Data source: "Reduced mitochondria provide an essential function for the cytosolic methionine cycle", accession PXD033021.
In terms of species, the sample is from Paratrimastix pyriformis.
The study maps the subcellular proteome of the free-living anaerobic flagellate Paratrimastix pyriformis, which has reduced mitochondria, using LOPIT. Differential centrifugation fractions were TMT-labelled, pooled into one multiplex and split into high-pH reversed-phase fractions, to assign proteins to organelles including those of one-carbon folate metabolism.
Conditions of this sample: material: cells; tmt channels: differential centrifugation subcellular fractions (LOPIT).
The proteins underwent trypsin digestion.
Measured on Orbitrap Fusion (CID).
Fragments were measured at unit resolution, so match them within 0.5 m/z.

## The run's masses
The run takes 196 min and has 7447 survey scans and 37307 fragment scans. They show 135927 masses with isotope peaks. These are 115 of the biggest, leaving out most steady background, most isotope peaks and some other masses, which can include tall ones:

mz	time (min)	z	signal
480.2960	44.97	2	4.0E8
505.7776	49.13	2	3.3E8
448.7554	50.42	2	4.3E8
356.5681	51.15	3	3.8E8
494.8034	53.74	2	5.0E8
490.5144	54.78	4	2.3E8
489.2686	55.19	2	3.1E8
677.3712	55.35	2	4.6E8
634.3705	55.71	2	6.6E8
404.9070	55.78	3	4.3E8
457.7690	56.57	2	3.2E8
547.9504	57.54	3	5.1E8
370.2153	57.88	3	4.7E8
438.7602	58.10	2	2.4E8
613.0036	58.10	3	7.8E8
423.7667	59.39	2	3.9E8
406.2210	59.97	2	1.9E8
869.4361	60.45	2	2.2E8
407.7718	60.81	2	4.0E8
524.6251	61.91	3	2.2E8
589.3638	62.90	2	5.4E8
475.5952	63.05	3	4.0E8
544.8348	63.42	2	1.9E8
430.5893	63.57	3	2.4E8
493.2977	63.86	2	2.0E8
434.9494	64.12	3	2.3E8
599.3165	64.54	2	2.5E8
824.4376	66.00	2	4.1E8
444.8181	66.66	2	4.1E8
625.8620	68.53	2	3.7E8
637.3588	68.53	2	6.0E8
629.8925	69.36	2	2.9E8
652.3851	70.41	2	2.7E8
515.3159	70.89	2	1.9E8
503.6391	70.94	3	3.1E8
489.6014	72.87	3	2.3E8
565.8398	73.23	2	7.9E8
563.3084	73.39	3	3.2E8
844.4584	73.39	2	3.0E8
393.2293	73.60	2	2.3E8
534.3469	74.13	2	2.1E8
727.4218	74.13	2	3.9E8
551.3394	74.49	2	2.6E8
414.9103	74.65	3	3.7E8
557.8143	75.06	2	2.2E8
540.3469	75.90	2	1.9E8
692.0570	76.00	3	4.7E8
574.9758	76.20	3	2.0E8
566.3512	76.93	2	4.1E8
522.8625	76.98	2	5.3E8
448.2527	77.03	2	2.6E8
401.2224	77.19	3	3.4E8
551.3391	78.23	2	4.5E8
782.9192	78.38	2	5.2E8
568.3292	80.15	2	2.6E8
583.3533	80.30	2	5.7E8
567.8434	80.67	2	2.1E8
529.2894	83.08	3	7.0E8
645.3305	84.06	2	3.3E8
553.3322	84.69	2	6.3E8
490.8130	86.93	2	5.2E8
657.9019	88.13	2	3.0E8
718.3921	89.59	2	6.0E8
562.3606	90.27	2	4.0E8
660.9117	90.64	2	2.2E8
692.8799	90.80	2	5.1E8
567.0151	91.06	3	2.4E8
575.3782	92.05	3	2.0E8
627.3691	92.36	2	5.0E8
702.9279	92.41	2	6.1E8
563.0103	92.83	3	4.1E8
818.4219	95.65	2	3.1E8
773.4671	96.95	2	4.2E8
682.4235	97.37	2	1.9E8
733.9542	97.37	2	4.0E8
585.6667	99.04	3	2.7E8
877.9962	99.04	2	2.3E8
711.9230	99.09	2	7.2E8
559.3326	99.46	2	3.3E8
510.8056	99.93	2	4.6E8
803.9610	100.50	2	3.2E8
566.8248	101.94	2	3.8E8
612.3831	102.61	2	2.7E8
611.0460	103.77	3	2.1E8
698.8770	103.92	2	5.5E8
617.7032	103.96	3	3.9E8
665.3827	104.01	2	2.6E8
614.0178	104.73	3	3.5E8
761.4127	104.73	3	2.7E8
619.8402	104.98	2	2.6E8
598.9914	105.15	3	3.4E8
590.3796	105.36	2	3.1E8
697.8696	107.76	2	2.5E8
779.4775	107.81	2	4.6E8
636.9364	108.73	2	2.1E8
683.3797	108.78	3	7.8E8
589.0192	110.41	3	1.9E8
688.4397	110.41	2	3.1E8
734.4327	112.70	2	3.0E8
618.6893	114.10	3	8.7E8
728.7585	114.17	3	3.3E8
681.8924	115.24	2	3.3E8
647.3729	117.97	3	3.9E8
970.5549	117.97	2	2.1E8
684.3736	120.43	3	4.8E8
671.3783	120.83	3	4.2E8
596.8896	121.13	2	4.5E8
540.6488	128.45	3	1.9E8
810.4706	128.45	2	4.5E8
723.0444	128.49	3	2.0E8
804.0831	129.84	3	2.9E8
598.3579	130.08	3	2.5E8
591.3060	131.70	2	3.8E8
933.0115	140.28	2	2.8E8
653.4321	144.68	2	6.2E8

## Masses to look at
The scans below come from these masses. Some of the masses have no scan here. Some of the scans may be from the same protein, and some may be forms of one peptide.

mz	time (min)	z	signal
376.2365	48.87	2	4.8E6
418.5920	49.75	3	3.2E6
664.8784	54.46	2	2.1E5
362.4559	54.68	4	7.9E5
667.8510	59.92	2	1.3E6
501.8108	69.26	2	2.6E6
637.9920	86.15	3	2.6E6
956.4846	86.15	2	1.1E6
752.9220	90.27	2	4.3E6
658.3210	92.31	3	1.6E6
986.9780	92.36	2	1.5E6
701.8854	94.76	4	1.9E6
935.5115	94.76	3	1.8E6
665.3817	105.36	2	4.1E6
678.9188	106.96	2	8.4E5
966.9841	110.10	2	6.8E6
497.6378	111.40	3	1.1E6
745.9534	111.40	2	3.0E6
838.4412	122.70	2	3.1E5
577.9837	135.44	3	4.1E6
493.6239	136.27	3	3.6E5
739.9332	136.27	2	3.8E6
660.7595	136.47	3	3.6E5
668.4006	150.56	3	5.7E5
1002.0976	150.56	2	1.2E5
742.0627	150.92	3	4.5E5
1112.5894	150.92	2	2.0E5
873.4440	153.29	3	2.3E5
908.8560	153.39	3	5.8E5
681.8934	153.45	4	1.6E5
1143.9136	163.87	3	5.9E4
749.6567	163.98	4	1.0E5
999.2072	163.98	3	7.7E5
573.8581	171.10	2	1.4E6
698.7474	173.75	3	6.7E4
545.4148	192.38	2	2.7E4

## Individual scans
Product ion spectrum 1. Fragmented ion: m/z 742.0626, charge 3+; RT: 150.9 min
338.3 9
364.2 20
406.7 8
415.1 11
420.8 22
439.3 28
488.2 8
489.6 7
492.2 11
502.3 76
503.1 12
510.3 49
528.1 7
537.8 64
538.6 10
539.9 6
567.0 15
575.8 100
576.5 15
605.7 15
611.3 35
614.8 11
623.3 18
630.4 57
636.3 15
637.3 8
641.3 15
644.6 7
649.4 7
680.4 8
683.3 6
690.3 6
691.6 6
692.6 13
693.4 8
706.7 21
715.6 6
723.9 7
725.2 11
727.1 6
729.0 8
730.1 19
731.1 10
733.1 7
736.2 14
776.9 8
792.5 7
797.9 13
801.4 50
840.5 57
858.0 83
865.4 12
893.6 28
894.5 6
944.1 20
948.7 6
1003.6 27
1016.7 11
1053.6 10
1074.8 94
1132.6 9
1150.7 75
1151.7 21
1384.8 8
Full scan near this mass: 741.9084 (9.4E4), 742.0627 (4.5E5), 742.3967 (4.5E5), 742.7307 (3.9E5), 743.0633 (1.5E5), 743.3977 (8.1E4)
Best match: [+229.1629]-TPAMPIYAPGMELLATYR - 99%
Ion assignments: y2 at 338.3, b5++ at 364.2, b6++ at 420.8, y3 at 439.3, y4-H2O at 492.2, b7++ at 502.3, y4 at 510.3, y10-H2O++ at 567.0, y10++ at 575.8, y11++ at 611.3, b10++ at 614.8, y5 at 623.3, b4 at 630.4, b11++ at 680.4, b13-H2O++ at 792.5, y14++ at 797.9, b13++ at 801.4, b6 at 840.5, b14++ at 858.0, y7 at 865.4, b15++ at 893.6, b16++ at 944.1, b7 at 1003.6, b17-H2O++ at 1016.7, y9 at 1053.6, b8 at 1074.8, y10-H2O at 1132.6, y10 at 1150.7, y10 M+1 at 1151.7, y12 at 1384.8

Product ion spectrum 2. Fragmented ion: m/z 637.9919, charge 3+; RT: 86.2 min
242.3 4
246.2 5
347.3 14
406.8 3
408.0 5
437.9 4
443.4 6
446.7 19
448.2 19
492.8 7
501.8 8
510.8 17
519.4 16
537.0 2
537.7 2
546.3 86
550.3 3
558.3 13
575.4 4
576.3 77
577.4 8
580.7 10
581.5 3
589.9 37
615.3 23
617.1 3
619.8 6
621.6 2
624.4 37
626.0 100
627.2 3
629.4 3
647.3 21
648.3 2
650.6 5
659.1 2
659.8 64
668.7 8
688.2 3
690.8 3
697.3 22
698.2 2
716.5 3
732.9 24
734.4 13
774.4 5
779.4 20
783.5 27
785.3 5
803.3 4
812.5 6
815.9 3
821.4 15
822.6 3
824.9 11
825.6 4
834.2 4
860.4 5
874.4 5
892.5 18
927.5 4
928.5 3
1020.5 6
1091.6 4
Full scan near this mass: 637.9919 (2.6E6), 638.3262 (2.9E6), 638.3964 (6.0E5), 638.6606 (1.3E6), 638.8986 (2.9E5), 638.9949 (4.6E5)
Best match: [+229.1629]-DFTGELQASSAGATTAR - 99%
Ion assignments: y2 at 246.2, y3 at 347.3, y10++ at 446.7, y4 at 448.2, y11++ at 510.8, y5 at 519.4, b8++ at 546.3, y6-H2O or y12-H2O++ at 558.3, y6 at 576.3, y6 M+1 at 577.4, b9-H2O++ at 580.7, b9++ at 589.9, b10-H2O++ at 624.4, y7-H2O at 629.4, y7 at 647.3, y7 M+1 at 648.3, b11++ at 668.7, b12++ at 697.3, b13++ at 732.9, y8 at 734.4, b14-H2O++ at 774.4, b5 at 779.4, b14++ at 783.5, y9 at 821.4, b15-H2O++ at 824.9, y10 or b6 at 892.5, b8 at 1091.6

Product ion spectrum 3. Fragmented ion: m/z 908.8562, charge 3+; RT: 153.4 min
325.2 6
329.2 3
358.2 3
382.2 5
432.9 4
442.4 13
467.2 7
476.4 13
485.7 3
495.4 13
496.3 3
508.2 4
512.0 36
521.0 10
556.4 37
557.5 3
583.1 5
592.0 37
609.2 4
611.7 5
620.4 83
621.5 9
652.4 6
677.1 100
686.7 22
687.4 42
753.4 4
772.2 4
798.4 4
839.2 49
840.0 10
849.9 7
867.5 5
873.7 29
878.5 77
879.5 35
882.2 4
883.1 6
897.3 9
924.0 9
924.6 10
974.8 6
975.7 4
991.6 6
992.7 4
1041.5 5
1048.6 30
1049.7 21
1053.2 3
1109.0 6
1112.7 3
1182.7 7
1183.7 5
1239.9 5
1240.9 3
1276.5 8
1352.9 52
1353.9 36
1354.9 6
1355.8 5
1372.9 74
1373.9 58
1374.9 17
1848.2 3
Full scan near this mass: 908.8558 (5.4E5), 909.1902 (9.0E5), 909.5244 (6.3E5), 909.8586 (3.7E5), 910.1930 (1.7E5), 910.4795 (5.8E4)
Best match: [+229.1629]-VIPLTESAAAGIPNIGIPTATYAVR - 99%
Ion assignments: b1 at 329.2, b2 at 442.4, y4 at 508.2, b8++ at 521.0, b9++ at 556.4, b10++ at 592.0, b11++ at 620.4, b4 at 652.4, b12++ at 677.1, y13++ at 687.4, b5 at 753.4, y15++ at 772.2, b15++ at 839.2, b16++ at 867.5, y8 at 878.5, y8 M+1 at 879.5, b17++ at 924.0, y9 at 991.6, y9 M+1 at 992.7, y10 at 1048.6, y10 M+1 at 1049.7, b10 at 1182.7, b10 M+1 at 1183.7, b11 at 1239.9, b11 M+1 at 1240.9, b12 at 1352.9, b12 M+1 at 1353.9, y13 at 1372.9, y13 M+1 at 1373.9

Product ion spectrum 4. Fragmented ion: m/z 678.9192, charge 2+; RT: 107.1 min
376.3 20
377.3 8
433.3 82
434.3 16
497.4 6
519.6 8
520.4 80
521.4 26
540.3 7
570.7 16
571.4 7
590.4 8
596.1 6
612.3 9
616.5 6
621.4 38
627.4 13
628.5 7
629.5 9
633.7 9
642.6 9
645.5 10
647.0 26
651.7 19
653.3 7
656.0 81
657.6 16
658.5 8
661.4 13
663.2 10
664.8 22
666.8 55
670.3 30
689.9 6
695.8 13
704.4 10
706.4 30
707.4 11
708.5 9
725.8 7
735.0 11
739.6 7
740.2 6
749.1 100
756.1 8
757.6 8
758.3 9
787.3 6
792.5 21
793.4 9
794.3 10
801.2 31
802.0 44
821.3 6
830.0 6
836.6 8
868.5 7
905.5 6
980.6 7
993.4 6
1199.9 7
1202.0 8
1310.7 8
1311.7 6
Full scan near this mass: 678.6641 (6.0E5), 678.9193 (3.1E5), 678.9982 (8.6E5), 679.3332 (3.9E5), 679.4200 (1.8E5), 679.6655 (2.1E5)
Best match: [+229.1629]-FYLNTIK[+229.1629] - 90%
Ion assignments: y1 at 376.3, b2 at 540.3, y3 at 590.4, b3 at 653.3, parent-H2O++ at 670.3, y4 at 704.4, b5 at 868.5, y6 at 980.6

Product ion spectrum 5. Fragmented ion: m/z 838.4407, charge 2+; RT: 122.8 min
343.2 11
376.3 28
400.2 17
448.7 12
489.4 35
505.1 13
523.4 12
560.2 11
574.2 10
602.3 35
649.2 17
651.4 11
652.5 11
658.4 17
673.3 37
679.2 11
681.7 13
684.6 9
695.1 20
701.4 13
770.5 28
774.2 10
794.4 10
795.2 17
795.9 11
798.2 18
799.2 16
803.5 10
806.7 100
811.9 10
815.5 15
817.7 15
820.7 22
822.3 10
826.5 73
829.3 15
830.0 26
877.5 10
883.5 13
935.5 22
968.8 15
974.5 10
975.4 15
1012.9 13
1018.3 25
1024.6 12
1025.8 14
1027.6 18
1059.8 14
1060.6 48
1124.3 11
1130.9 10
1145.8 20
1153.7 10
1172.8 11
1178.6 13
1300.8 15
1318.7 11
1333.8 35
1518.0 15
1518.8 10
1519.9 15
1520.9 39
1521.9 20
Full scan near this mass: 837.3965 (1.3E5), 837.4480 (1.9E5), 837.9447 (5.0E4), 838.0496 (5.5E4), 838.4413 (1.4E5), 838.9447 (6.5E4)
Best match: not identified

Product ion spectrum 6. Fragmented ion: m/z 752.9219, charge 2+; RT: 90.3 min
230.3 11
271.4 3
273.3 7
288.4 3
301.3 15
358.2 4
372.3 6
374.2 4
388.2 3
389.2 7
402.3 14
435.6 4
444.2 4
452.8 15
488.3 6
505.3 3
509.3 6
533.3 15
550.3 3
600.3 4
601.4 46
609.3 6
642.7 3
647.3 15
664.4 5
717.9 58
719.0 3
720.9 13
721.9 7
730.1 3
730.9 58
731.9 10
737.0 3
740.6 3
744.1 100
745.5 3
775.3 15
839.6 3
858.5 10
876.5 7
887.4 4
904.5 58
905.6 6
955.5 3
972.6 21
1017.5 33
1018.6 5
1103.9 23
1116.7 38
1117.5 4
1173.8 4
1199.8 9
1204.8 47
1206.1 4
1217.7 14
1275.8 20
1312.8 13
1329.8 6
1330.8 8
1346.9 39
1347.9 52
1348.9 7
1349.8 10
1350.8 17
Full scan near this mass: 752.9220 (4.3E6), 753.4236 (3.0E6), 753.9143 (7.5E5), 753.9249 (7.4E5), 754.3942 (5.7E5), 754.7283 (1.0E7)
Best match: [+229.1629]-ATMNQELVTLR - 99%
Ion assignments: a1 at 273.3, y2 at 288.4, b1 at 301.3, y3-NH3 at 372.3, a2 at 374.2, y3 at 389.2, b2 at 402.3, y4 at 488.3, a3 at 505.3, b3 at 533.3, y5 at 601.4, b4 at 647.3, parent-H2O++ at 744.1, b5 at 775.3, y7 at 858.5, a6 at 876.5, b6-NH3 at 887.4, b6 at 904.5, b6 M+1 at 905.6, y8-NH3 at 955.5, y8 at 972.6, b7 at 1017.5, b7 M+1 at 1018.6, y9 at 1103.9, b8 at 1116.7, b8 M+1 at 1117.5, b9-H2O at 1199.8, y10 at 1204.8, b9 at 1217.7, b10-H2O at 1312.8, b10 at 1330.8

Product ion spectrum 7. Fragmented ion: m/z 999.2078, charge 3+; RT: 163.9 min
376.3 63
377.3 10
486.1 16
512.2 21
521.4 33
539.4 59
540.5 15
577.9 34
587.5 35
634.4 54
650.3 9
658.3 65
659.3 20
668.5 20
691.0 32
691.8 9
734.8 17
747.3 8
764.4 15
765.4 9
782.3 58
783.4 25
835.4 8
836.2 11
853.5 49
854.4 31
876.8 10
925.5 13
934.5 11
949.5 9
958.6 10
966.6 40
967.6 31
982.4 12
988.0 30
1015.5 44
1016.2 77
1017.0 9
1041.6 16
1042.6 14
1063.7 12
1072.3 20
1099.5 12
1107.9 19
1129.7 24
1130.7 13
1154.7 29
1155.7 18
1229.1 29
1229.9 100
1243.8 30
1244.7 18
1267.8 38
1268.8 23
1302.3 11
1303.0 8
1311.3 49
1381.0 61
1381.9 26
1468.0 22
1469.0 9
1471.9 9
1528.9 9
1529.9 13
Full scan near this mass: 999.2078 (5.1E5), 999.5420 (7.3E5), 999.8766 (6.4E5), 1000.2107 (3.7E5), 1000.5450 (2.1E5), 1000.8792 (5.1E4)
Best match: [+229.1629]-DEIAPNTALLLSGDLNYLANEYK[+229.1629] - 99%
Ion assignments: y1 at 376.3, y1 M+1 at 377.3, y2-H2O or b8++ at 521.4, y2 at 539.4, y2 M+1 at 540.5, b3 at 587.5, b4 at 658.3, b4 M+1 at 659.3, y3 at 668.5, b11++ at 691.0, b12++ at 734.8, y4-H2O at 764.4, y4-H2O M+1 at 765.4, y4 at 782.3, y4 M+1 at 783.4, y5 at 853.5, y5 M+1 at 854.4, b16++ at 934.5, y6-NH3 at 949.5, y6 at 966.6, y6 M+1 at 967.6, b17++ at 1015.5, b8 at 1041.6, b18++ at 1072.3, b19++ at 1107.9, y7 at 1129.7, y7 M+1 at 1130.7, b9 at 1154.7, b9 M+1 at 1155.7, b21++ at 1229.1, y8 at 1243.8, y8 M+1 at 1244.7, b10 at 1267.8, b10 M+1 at 1268.8, b11 at 1381.0, b11 M+1 at 1381.9, b12 at 1468.0, b12 M+1 at 1469.0, y10 at 1471.9, y11 at 1528.9

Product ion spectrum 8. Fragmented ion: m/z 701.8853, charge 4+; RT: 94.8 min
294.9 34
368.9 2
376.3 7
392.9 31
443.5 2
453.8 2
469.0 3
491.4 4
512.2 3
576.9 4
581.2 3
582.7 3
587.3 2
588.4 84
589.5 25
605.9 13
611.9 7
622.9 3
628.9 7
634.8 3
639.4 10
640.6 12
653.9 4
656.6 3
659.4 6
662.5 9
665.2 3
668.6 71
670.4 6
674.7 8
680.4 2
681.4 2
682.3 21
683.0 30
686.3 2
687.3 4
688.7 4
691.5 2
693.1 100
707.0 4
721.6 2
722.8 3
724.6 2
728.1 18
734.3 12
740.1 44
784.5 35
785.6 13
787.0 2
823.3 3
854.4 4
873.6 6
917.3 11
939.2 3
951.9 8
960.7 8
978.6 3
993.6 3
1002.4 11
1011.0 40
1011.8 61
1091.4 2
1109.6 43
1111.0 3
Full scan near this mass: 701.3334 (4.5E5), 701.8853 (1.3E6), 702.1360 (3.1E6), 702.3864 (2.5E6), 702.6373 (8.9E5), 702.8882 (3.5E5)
Best match: [+229.1629]-LPAGAPLGEDGRPPSTSSTPVPDK[+229.1629] - 99%
Ion assignments: y3++ at 294.9, y1 at 376.3, y5++ at 392.9, y2 at 491.4, y3 at 588.4, y3 M+1 at 589.5, b5 at 639.4, y4-NH3 at 670.4, b12++ at 682.3, y4 at 687.3, y12++ at 721.6, y5 at 784.5, y5 M+1 at 785.6, b16++ at 873.6, b17++ at 917.3, b18++ at 960.7, y17++ at 978.6, b19-H2O++ or b19-NH3++ at 1002.4, b19++ at 1011.0

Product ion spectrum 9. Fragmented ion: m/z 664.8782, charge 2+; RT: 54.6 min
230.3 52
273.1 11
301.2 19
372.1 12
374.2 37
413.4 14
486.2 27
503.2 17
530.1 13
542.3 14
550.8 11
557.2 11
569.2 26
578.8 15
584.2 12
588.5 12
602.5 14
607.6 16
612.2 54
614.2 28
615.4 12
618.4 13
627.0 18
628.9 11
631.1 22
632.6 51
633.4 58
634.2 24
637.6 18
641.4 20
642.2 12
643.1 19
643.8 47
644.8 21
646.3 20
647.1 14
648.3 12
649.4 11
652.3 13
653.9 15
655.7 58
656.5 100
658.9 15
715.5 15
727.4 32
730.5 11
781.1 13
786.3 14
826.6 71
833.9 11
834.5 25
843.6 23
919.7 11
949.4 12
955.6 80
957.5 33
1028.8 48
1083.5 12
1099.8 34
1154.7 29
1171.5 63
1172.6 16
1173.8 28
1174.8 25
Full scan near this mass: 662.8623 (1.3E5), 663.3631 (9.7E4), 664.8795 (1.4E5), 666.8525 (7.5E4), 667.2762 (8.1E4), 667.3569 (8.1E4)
Best match: [+229.1629]-AANGALVEQAR - 99%
Ion assignments: a1 at 273.1, b1 at 301.2, b2 at 372.1, y3 at 374.2, b3 at 486.2, y4 at 503.2, y5 at 602.5, b5 at 614.2, b5 M+1 at 615.4, parent-H2O++ at 655.7, y6 at 715.5, b6 at 727.4, y7 at 786.3, b7 at 826.6, y8 at 843.6, b8 at 955.6, y9 at 957.5, y10 at 1028.8, b9 at 1083.5, b10 at 1154.7

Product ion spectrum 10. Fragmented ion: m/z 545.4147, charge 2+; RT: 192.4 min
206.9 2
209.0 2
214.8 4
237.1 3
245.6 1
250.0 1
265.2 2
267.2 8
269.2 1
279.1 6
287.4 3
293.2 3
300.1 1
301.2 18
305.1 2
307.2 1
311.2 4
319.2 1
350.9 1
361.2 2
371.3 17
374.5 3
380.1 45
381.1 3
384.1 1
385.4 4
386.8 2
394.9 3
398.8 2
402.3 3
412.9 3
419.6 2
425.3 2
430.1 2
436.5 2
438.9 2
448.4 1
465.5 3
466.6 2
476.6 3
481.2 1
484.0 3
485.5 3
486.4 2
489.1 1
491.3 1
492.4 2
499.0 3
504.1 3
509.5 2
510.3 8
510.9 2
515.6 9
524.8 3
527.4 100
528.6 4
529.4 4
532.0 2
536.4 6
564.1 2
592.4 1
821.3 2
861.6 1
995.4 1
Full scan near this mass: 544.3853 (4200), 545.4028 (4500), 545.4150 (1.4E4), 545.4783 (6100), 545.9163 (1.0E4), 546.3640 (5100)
Best match: no peptide assigned

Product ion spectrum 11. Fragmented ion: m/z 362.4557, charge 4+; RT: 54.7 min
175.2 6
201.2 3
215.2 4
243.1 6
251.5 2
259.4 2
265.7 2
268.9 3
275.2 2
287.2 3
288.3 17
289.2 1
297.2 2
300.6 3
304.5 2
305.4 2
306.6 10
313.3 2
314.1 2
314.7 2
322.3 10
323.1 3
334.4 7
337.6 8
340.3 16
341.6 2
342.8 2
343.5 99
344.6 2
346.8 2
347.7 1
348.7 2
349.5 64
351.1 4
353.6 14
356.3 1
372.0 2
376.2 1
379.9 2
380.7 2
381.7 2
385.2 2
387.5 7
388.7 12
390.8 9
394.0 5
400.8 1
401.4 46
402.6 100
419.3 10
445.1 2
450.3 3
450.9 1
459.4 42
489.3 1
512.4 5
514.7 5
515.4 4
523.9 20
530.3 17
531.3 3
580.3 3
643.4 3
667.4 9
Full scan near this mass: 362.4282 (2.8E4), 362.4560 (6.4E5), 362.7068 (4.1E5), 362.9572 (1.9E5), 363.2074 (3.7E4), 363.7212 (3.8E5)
Best match: no peptide assigned

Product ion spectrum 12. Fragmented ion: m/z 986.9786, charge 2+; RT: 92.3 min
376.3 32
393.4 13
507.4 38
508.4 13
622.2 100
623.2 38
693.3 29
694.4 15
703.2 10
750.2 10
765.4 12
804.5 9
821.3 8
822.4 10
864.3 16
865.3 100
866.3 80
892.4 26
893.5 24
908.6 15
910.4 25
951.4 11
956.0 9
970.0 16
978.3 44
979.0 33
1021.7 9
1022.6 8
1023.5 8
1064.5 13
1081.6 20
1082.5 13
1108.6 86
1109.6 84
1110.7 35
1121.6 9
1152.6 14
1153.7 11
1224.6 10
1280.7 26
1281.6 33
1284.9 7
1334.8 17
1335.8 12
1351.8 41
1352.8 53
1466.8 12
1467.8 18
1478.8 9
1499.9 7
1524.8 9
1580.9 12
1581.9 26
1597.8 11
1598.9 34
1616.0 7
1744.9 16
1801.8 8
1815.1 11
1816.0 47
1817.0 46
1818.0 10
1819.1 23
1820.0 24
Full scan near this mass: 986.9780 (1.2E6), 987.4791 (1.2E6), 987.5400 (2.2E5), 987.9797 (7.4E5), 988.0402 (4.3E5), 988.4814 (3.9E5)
Best match: [+229.1629]-YGGDQDSEAQWMK[+229.1629] - 99%
Ion assignments: y1 at 376.3, b1 at 393.4, y2 or b3 at 507.4, b4 at 622.2, b4 M+1 at 623.2, y3 at 693.3, y3 M+1 at 694.4, b5 at 750.2, y4-NH3 at 804.5, y4 at 821.3, b6 at 865.3, y5 at 892.4, parent-H2O++ at 978.3, y6 at 1021.7, b8-NH3 at 1064.5, b8 at 1081.6, b8 M+1 at 1082.5, y7 at 1108.6, b9 at 1152.6, b9 M+1 at 1153.7, b10 at 1280.7, y9 at 1351.8, y10 or b11 at 1466.8, y12 at 1580.9, b12 at 1597.8

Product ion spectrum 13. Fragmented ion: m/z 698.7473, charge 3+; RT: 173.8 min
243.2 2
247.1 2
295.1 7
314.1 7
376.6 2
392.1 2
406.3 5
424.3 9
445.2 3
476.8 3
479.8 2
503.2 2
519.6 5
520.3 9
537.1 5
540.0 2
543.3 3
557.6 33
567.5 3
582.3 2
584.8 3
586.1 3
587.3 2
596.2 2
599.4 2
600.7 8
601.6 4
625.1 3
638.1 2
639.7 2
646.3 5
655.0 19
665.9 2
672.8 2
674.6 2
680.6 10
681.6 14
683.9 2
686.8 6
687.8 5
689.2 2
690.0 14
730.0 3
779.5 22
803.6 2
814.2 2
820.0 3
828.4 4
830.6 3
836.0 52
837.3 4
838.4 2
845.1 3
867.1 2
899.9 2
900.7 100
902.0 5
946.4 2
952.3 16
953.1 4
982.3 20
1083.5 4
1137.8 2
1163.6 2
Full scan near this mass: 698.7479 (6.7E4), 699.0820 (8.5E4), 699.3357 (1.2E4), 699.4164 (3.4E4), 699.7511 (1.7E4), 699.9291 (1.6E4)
Best match: unknown

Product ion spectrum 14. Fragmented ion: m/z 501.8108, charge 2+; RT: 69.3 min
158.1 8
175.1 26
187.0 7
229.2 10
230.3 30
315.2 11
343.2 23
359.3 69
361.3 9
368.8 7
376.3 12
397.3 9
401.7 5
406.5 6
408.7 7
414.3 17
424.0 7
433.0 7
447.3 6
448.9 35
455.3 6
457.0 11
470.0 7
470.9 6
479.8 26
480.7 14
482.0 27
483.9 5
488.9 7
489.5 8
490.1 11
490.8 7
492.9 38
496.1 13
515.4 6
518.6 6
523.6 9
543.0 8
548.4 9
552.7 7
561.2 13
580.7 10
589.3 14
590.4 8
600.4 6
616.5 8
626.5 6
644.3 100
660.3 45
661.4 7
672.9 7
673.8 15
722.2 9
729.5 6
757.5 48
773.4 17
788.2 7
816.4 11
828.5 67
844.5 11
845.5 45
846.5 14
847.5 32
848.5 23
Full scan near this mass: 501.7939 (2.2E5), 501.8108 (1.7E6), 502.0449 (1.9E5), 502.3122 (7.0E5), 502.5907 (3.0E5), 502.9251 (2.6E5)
Best match: no confident match

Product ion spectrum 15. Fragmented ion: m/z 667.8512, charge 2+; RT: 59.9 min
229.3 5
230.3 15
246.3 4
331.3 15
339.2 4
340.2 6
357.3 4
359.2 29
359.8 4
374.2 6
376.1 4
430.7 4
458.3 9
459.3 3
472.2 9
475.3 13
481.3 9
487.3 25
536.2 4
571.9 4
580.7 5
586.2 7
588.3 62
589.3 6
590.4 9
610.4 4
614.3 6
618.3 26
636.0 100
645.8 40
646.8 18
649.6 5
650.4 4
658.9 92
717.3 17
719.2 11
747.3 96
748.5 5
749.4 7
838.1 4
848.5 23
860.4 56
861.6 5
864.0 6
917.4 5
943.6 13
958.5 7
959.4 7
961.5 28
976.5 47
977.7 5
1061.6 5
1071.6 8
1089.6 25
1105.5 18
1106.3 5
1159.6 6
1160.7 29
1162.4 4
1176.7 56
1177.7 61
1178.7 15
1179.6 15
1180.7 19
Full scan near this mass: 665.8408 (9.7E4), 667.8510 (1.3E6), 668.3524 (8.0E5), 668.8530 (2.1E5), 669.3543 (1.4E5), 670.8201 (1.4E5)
Best match: [+229.1629]-EQMELTQAR - 99%
Ion assignments: y2 at 246.3, a1 at 331.3, y3-NH3 at 357.3, b1 at 359.2, y3 at 374.2, y4-NH3 at 458.3, y4 at 475.3, b2 at 487.3, y5 at 588.3, y5 M+1 at 589.3, a3 at 590.4, b3 at 618.3, parent-H2O++ at 658.9, y6 at 717.3, b4 at 747.3, b4 M+1 at 748.5, y7 at 848.5, b5 at 860.4, b5 M+1 at 861.6, b6-H2O at 943.6, y8-H2O at 958.5, b6 at 961.5, y8 at 976.5, y8 M+1 at 977.7, a7 at 1061.6, b7-H2O at 1071.6, b7 at 1089.6, b8 at 1160.7

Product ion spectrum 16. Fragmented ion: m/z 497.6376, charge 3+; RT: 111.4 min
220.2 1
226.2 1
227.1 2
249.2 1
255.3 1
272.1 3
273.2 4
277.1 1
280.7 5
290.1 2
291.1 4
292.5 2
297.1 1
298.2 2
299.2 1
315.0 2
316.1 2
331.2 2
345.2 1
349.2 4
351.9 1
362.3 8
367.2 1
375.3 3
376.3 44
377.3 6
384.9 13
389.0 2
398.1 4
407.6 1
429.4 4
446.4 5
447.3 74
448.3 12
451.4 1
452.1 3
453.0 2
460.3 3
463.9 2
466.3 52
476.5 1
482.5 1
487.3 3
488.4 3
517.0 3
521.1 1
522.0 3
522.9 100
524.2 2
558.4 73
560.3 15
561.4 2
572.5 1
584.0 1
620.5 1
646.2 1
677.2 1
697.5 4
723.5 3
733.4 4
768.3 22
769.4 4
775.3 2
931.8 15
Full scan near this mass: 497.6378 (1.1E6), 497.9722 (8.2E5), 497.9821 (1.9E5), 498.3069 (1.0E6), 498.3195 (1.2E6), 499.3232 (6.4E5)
Best match: [+229.1629]-DAAPLAYLAK[+229.1629] - 99%
Ion assignments: y3++ at 280.7, y4++ at 362.3, y1 at 376.3, y1 M+1 at 377.3, b6++ at 384.9, y2-H2O at 429.4, y2 at 447.3, y2 M+1 at 448.3, b7++ at 466.3, b3 at 487.3, b8++ at 522.9, b9++ at 558.4, y3 at 560.3, y3 M+1 at 561.4, b5 at 697.5, y4 at 723.5, b6 at 768.3, b6 M+1 at 769.4, b7 at 931.8

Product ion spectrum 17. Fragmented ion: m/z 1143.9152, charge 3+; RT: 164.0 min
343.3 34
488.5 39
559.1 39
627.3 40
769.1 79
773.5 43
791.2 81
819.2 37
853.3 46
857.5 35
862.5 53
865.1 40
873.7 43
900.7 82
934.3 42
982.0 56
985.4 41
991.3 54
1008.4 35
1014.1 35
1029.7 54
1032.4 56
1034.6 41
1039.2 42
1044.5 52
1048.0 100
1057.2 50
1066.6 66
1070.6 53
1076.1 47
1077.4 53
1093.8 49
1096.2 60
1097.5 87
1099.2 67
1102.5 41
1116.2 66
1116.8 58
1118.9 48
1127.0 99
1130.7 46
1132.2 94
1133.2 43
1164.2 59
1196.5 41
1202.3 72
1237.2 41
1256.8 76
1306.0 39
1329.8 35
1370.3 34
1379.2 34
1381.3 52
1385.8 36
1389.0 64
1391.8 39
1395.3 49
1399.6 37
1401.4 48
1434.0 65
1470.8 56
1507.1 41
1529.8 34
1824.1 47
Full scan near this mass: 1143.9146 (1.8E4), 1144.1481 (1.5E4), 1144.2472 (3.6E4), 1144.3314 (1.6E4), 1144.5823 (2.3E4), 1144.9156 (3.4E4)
Best match: unassigned

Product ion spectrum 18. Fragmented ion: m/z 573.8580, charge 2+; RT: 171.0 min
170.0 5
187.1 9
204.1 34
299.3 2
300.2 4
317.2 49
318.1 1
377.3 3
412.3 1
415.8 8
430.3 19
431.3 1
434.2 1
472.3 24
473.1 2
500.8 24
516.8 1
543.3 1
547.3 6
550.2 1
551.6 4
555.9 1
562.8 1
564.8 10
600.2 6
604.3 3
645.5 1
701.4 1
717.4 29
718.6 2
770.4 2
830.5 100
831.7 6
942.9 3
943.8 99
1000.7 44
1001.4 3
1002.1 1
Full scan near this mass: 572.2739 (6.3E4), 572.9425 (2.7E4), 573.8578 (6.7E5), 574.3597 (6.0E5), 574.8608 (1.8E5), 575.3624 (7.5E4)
Best match: [+229.1629]-FGLGLILGQ - 99%
Ion assignments: y2-NH3 at 187.1, y2 at 204.1, y3-H2O at 299.3, y3-NH3 at 300.2, y3 at 317.2, b1 at 377.3, y4 at 430.3, y4 M+1 at 431.3, b3 at 547.3, parent-H2O++ at 564.8, y6 at 600.2, b4 at 604.3, b5 at 717.4, b5 M+1 at 718.6, y8 at 770.4, b6 at 830.5, b6 M+1 at 831.7, b7 at 943.8, b8 at 1000.7

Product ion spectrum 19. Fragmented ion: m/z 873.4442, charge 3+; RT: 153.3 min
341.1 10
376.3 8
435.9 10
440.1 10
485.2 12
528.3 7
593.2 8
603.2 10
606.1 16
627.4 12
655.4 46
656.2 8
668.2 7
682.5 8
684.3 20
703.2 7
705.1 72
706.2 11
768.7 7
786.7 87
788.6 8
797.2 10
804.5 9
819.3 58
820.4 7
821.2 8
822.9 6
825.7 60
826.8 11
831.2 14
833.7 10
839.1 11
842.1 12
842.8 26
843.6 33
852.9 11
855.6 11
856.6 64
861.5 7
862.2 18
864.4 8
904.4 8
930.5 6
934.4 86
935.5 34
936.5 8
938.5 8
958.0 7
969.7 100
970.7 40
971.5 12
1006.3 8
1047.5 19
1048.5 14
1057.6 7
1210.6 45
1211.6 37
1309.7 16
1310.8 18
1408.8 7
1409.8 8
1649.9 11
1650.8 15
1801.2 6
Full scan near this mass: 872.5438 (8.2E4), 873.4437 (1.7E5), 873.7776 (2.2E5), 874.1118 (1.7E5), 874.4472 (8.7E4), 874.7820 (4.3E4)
Best match: [+229.1629]-AGGLVGWVPDGAVYLDPETEMGR - 90%
Ion assignments: b7++ at 435.9, b4 at 528.3, y5 at 593.2, y10++ at 606.1, b5 at 627.4, y11++ or b12++ at 655.4, b13++ at 705.1, b14++ at 786.7, y7 at 819.3, y7 M+1 at 820.4, y15++ at 825.7, b15++ at 842.8, y8 at 934.4, y8 M+1 at 935.5, b8 at 969.7, b8 M+1 at 970.7, y9 at 1047.5, y9 M+1 at 1048.5, y10 at 1210.6, y10 M+1 at 1211.6, b12 or y11 at 1309.7, b13 at 1408.8, b13 M+1 at 1409.8, y15 at 1649.9

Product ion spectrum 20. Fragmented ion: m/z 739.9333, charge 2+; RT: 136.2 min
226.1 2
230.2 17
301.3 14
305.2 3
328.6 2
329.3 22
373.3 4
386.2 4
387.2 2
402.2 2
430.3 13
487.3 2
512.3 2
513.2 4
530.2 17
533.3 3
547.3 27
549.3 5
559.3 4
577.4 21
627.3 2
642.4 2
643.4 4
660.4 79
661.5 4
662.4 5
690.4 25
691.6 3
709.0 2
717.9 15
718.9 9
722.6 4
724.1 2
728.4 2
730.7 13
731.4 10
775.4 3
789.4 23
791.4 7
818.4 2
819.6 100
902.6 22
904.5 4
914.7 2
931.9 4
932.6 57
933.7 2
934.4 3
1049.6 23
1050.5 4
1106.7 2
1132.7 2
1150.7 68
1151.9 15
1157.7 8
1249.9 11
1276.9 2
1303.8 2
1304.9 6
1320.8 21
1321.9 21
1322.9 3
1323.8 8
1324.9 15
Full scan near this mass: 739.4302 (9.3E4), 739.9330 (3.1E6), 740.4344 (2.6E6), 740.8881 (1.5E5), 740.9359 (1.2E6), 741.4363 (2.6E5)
Best match: [+229.1629]-VTFIELPQFR - 99%
Ion assignments: a1 at 301.3, y2-NH3 at 305.2, b1 at 329.3, y6-H2O++ at 386.2, b2 at 430.3, y4-NH3 at 530.2, y4 at 547.3, a3 at 549.3, b3-H2O at 559.3, b3 at 577.4, y5-H2O at 642.4, y5-NH3 at 643.4, y5 at 660.4, y5 M+1 at 661.5, a4 at 662.4, b4 at 690.4, b4 M+1 at 691.6, parent-H2O++ at 730.7, y6 at 789.4, a5 at 791.4, b5 at 819.6, y7 at 902.6, a6 at 904.5, b6 at 932.6, b6 M+1 at 933.7, y8 at 1049.6, y8 M+1 at 1050.5, y9 at 1150.7, y9 M+1 at 1151.9, b8 at 1157.7, b9 at 1304.9

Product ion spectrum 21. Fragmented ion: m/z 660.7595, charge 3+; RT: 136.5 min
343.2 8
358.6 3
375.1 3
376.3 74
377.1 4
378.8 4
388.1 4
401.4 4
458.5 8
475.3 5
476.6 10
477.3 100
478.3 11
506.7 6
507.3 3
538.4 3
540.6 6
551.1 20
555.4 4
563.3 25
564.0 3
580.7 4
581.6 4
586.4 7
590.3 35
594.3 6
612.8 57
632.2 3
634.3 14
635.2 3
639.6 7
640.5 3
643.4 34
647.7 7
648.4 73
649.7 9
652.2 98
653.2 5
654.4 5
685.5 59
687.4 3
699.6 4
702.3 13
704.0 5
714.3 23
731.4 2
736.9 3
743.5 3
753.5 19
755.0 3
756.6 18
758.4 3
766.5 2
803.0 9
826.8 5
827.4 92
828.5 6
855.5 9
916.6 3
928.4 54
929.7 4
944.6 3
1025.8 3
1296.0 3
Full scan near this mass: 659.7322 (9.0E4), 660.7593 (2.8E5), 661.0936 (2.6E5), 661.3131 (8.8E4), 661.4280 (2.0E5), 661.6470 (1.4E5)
Best match: [+229.1629]-TAALLGQAGIVAPLVK[+229.1629] - 99%
Ion assignments: y4++ at 343.2, y1 at 376.3, y2 at 475.3, b10++ at 563.3, b4 at 586.4, y10++ or b11++ at 612.8, b12++ at 648.4, y4 at 685.5, b5 at 699.6, b14++ at 753.5, y5 at 756.6, b15++ at 803.0, y6 at 855.5, y8 at 1025.8

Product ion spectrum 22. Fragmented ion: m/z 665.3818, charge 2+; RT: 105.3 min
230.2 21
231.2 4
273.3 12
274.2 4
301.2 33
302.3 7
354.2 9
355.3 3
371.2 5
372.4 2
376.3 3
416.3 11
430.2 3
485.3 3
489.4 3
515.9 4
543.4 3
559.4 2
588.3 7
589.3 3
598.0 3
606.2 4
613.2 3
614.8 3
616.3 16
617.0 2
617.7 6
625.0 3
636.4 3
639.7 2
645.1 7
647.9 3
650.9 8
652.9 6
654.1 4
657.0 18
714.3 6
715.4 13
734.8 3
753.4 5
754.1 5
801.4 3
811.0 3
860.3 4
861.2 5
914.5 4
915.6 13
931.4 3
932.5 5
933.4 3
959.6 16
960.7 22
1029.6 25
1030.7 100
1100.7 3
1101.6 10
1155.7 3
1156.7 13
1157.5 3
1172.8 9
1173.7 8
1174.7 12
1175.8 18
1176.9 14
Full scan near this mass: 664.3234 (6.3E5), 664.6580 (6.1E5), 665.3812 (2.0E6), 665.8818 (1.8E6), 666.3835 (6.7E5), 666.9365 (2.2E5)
Best match: [+229.1629]-APSMPFVPVR - 99%
Ion assignments: a1 at 273.3, b1 at 301.2, y3-NH3 at 354.2, y3-NH3 M+1 at 355.3, y3 at 371.2, b3 at 485.3, a4 at 588.3, b4 at 616.3, b6 at 860.3, y8-H2O at 914.5, y8-NH3 at 915.6, y8 at 932.5, y8 M+1 at 933.4, b7 at 959.6, y9 at 1029.6, b9 at 1155.7

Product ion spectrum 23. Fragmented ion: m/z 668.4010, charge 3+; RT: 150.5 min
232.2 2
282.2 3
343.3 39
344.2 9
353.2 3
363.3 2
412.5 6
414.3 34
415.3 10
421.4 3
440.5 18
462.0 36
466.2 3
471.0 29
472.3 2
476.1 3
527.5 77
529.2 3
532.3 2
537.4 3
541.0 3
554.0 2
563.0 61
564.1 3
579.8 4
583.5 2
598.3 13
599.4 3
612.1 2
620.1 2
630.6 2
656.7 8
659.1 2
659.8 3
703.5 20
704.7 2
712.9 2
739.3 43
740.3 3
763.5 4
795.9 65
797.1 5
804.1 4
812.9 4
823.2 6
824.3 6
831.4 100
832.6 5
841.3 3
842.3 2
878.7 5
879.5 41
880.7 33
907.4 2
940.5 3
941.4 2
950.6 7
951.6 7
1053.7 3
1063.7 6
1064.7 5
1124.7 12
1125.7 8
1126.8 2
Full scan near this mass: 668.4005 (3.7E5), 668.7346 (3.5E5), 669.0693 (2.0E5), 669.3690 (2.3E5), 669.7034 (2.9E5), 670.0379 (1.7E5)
Best match: [+229.1629]-AAVPDASVLAPLAALAPAR - 99%
Ion assignments: y3 at 343.3, y4 at 414.3, y4 M+1 at 415.3, y9++ at 440.5, b8++ at 471.0, b9++ at 527.5, y11++ at 532.3, b10++ at 563.0, y6 at 598.3, y6 M+1 at 599.4, b13++ at 703.5, b14++ at 739.3, b15++ at 795.9, b16++ at 831.4, b17++ or y9 at 879.5, b8 at 940.5, b8 M+1 at 941.4, y10 at 950.6, b9 at 1053.7, y11 at 1063.7, y11 M+1 at 1064.7, b10 at 1124.7, b10 M+1 at 1125.7

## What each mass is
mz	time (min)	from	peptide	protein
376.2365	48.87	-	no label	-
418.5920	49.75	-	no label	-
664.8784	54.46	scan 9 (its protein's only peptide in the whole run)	[+229.1629]-AANGALVEQAR	Zinc finger protein 36 family 3 protein (A0ABQ8UD03) (rests on one peptide)
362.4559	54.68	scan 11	no label	-
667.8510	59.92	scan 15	[+229.1629]-EQMELTQAR	Uncharacterized protein (A0ABQ8UR10)
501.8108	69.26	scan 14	no label	-
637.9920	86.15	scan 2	[+229.1629]-DFTGELQASSAGATTAR	Translocase of outer mitochondrial membrane 40 (A0ABQ8URW3)
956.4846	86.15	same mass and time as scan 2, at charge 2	[+229.1629]-DFTGELQASSAGATTAR	Translocase of outer mitochondrial membrane 40 (A0ABQ8URW3)
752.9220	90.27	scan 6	[+229.1629]-ATMNQELVTLR	Uncharacterized protein (A0ABQ8UR10)
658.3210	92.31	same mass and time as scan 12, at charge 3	[+229.1629]-YGGDQDSEAQWMK[+229.1629]	DUF218 domain (A0ABQ8URY1)
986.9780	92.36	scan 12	[+229.1629]-YGGDQDSEAQWMK[+229.1629]	DUF218 domain (A0ABQ8URY1)
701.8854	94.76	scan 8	[+229.1629]-LPAGAPLGEDGRPPSTSSTPVPDK[+229.1629]	Leucine-rich repeat and WD repeat-containing protein 1 (A0ABQ8UNY5)
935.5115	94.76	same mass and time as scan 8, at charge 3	[+229.1629]-LPAGAPLGEDGRPPSTSSTPVPDK[+229.1629]	Leucine-rich repeat and WD repeat-containing protein 1 (A0ABQ8UNY5)
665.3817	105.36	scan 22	[+229.1629]-APSMPFVPVR	Tryptophanyl-tRNA synthetase (A0ABQ8UFU8)
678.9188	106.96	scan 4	[+229.1629]-FYLNTIK[+229.1629]	Tryptophanyl-tRNA synthetase (A0ABQ8UFU8)
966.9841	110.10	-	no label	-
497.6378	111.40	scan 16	[+229.1629]-DAAPLAYLAK[+229.1629]	Leucine-rich repeat and WD repeat-containing protein 1 (A0ABQ8UNY5)
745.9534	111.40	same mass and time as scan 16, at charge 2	[+229.1629]-DAAPLAYLAK[+229.1629]	Leucine-rich repeat and WD repeat-containing protein 1 (A0ABQ8UNY5)
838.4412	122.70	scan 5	no label	-
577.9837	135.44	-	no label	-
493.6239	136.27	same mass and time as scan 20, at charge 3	[+229.1629]-VTFIELPQFR	DUF218 domain (A0ABQ8URY1)
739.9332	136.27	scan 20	[+229.1629]-VTFIELPQFR	DUF218 domain (A0ABQ8URY1)
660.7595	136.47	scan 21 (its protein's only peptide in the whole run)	[+229.1629]-TAALLGQAGIVAPLVK[+229.1629]	Uncharacterized protein (A0ABQ8UME7) (rests on one peptide)
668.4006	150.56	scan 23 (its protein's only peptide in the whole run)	[+229.1629]-AAVPDASVLAPLAALAPAR	Uncharacterized protein (A0ABQ8UVR6) (rests on one peptide)
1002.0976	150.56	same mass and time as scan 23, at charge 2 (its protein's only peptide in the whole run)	[+229.1629]-AAVPDASVLAPLAALAPAR	Uncharacterized protein (A0ABQ8UVR6) (rests on one peptide)
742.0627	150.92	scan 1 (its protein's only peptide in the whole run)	[+229.1629]-TPAMPIYAPGMELLATYR	Bardet-Biedl syndrome 7 protein (A0ABQ8UZR5) (rests on one peptide)
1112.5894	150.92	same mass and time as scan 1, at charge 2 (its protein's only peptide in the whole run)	[+229.1629]-TPAMPIYAPGMELLATYR	Bardet-Biedl syndrome 7 protein (A0ABQ8UZR5) (rests on one peptide)
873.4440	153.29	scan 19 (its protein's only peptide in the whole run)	[+229.1629]-AGGLVGWVPDGAVYLDPETEMGR	Serine/threonine-protein phosphatase (A0ABQ8UF97) (rests on one peptide)
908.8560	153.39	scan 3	[+229.1629]-VIPLTESAAAGIPNIGIPTATYAVR	Tryptophanyl-tRNA synthetase (A0ABQ8UFU8)
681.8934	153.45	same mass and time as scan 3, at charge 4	[+229.1629]-VIPLTESAAAGIPNIGIPTATYAVR	Tryptophanyl-tRNA synthetase (A0ABQ8UFU8)
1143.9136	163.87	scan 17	no label	-
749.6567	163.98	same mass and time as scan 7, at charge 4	[+229.1629]-DEIAPNTALLLSGDLNYLANEYK[+229.1629]	Translocase of outer mitochondrial membrane 40 (A0ABQ8URW3)
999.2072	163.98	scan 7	[+229.1629]-DEIAPNTALLLSGDLNYLANEYK[+229.1629]	Translocase of outer mitochondrial membrane 40 (A0ABQ8URW3)
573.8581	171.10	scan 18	[+229.1629]-FGLGLILGQ	Translocase of outer mitochondrial membrane 40 (A0ABQ8URW3)
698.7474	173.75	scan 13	no label	-
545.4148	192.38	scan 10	no label	-

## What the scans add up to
- Scans 2, 7 and 18: 3 peptides of Translocase of outer mitochondrial membrane 40 (PAPYR_2518, A0ABQ8URW3). These scans cover residues 127-143 and 250-281 of its 281 residues.
- Scans 3, 4 and 22: 3 peptides of Tryptophanyl-tRNA synthetase (PAPYR_6245, A0ABQ8UFU8). These scans cover residues 122-128, 132-156 and 354-363 of its 364 residues.
- Scans 6 and 15: 2 peptides of Uncharacterized protein (PAPYR_4181, A0ABQ8UR10). These scans cover residues 19-27 and 118-128 of its 230 residues.
- Scans 8 and 16: 2 peptides of Leucine-rich repeat and WD repeat-containing protein 1 (PAPYR_3887, A0ABQ8UNY5). These scans cover residues 347-370 and 696-705 of its 1120 residues.
- Scans 12 and 20: 2 peptides of DUF218 domain (PAPYR_1588, A0ABQ8URY1). These scans cover residues 111-123 and 435-444 of its 578 residues.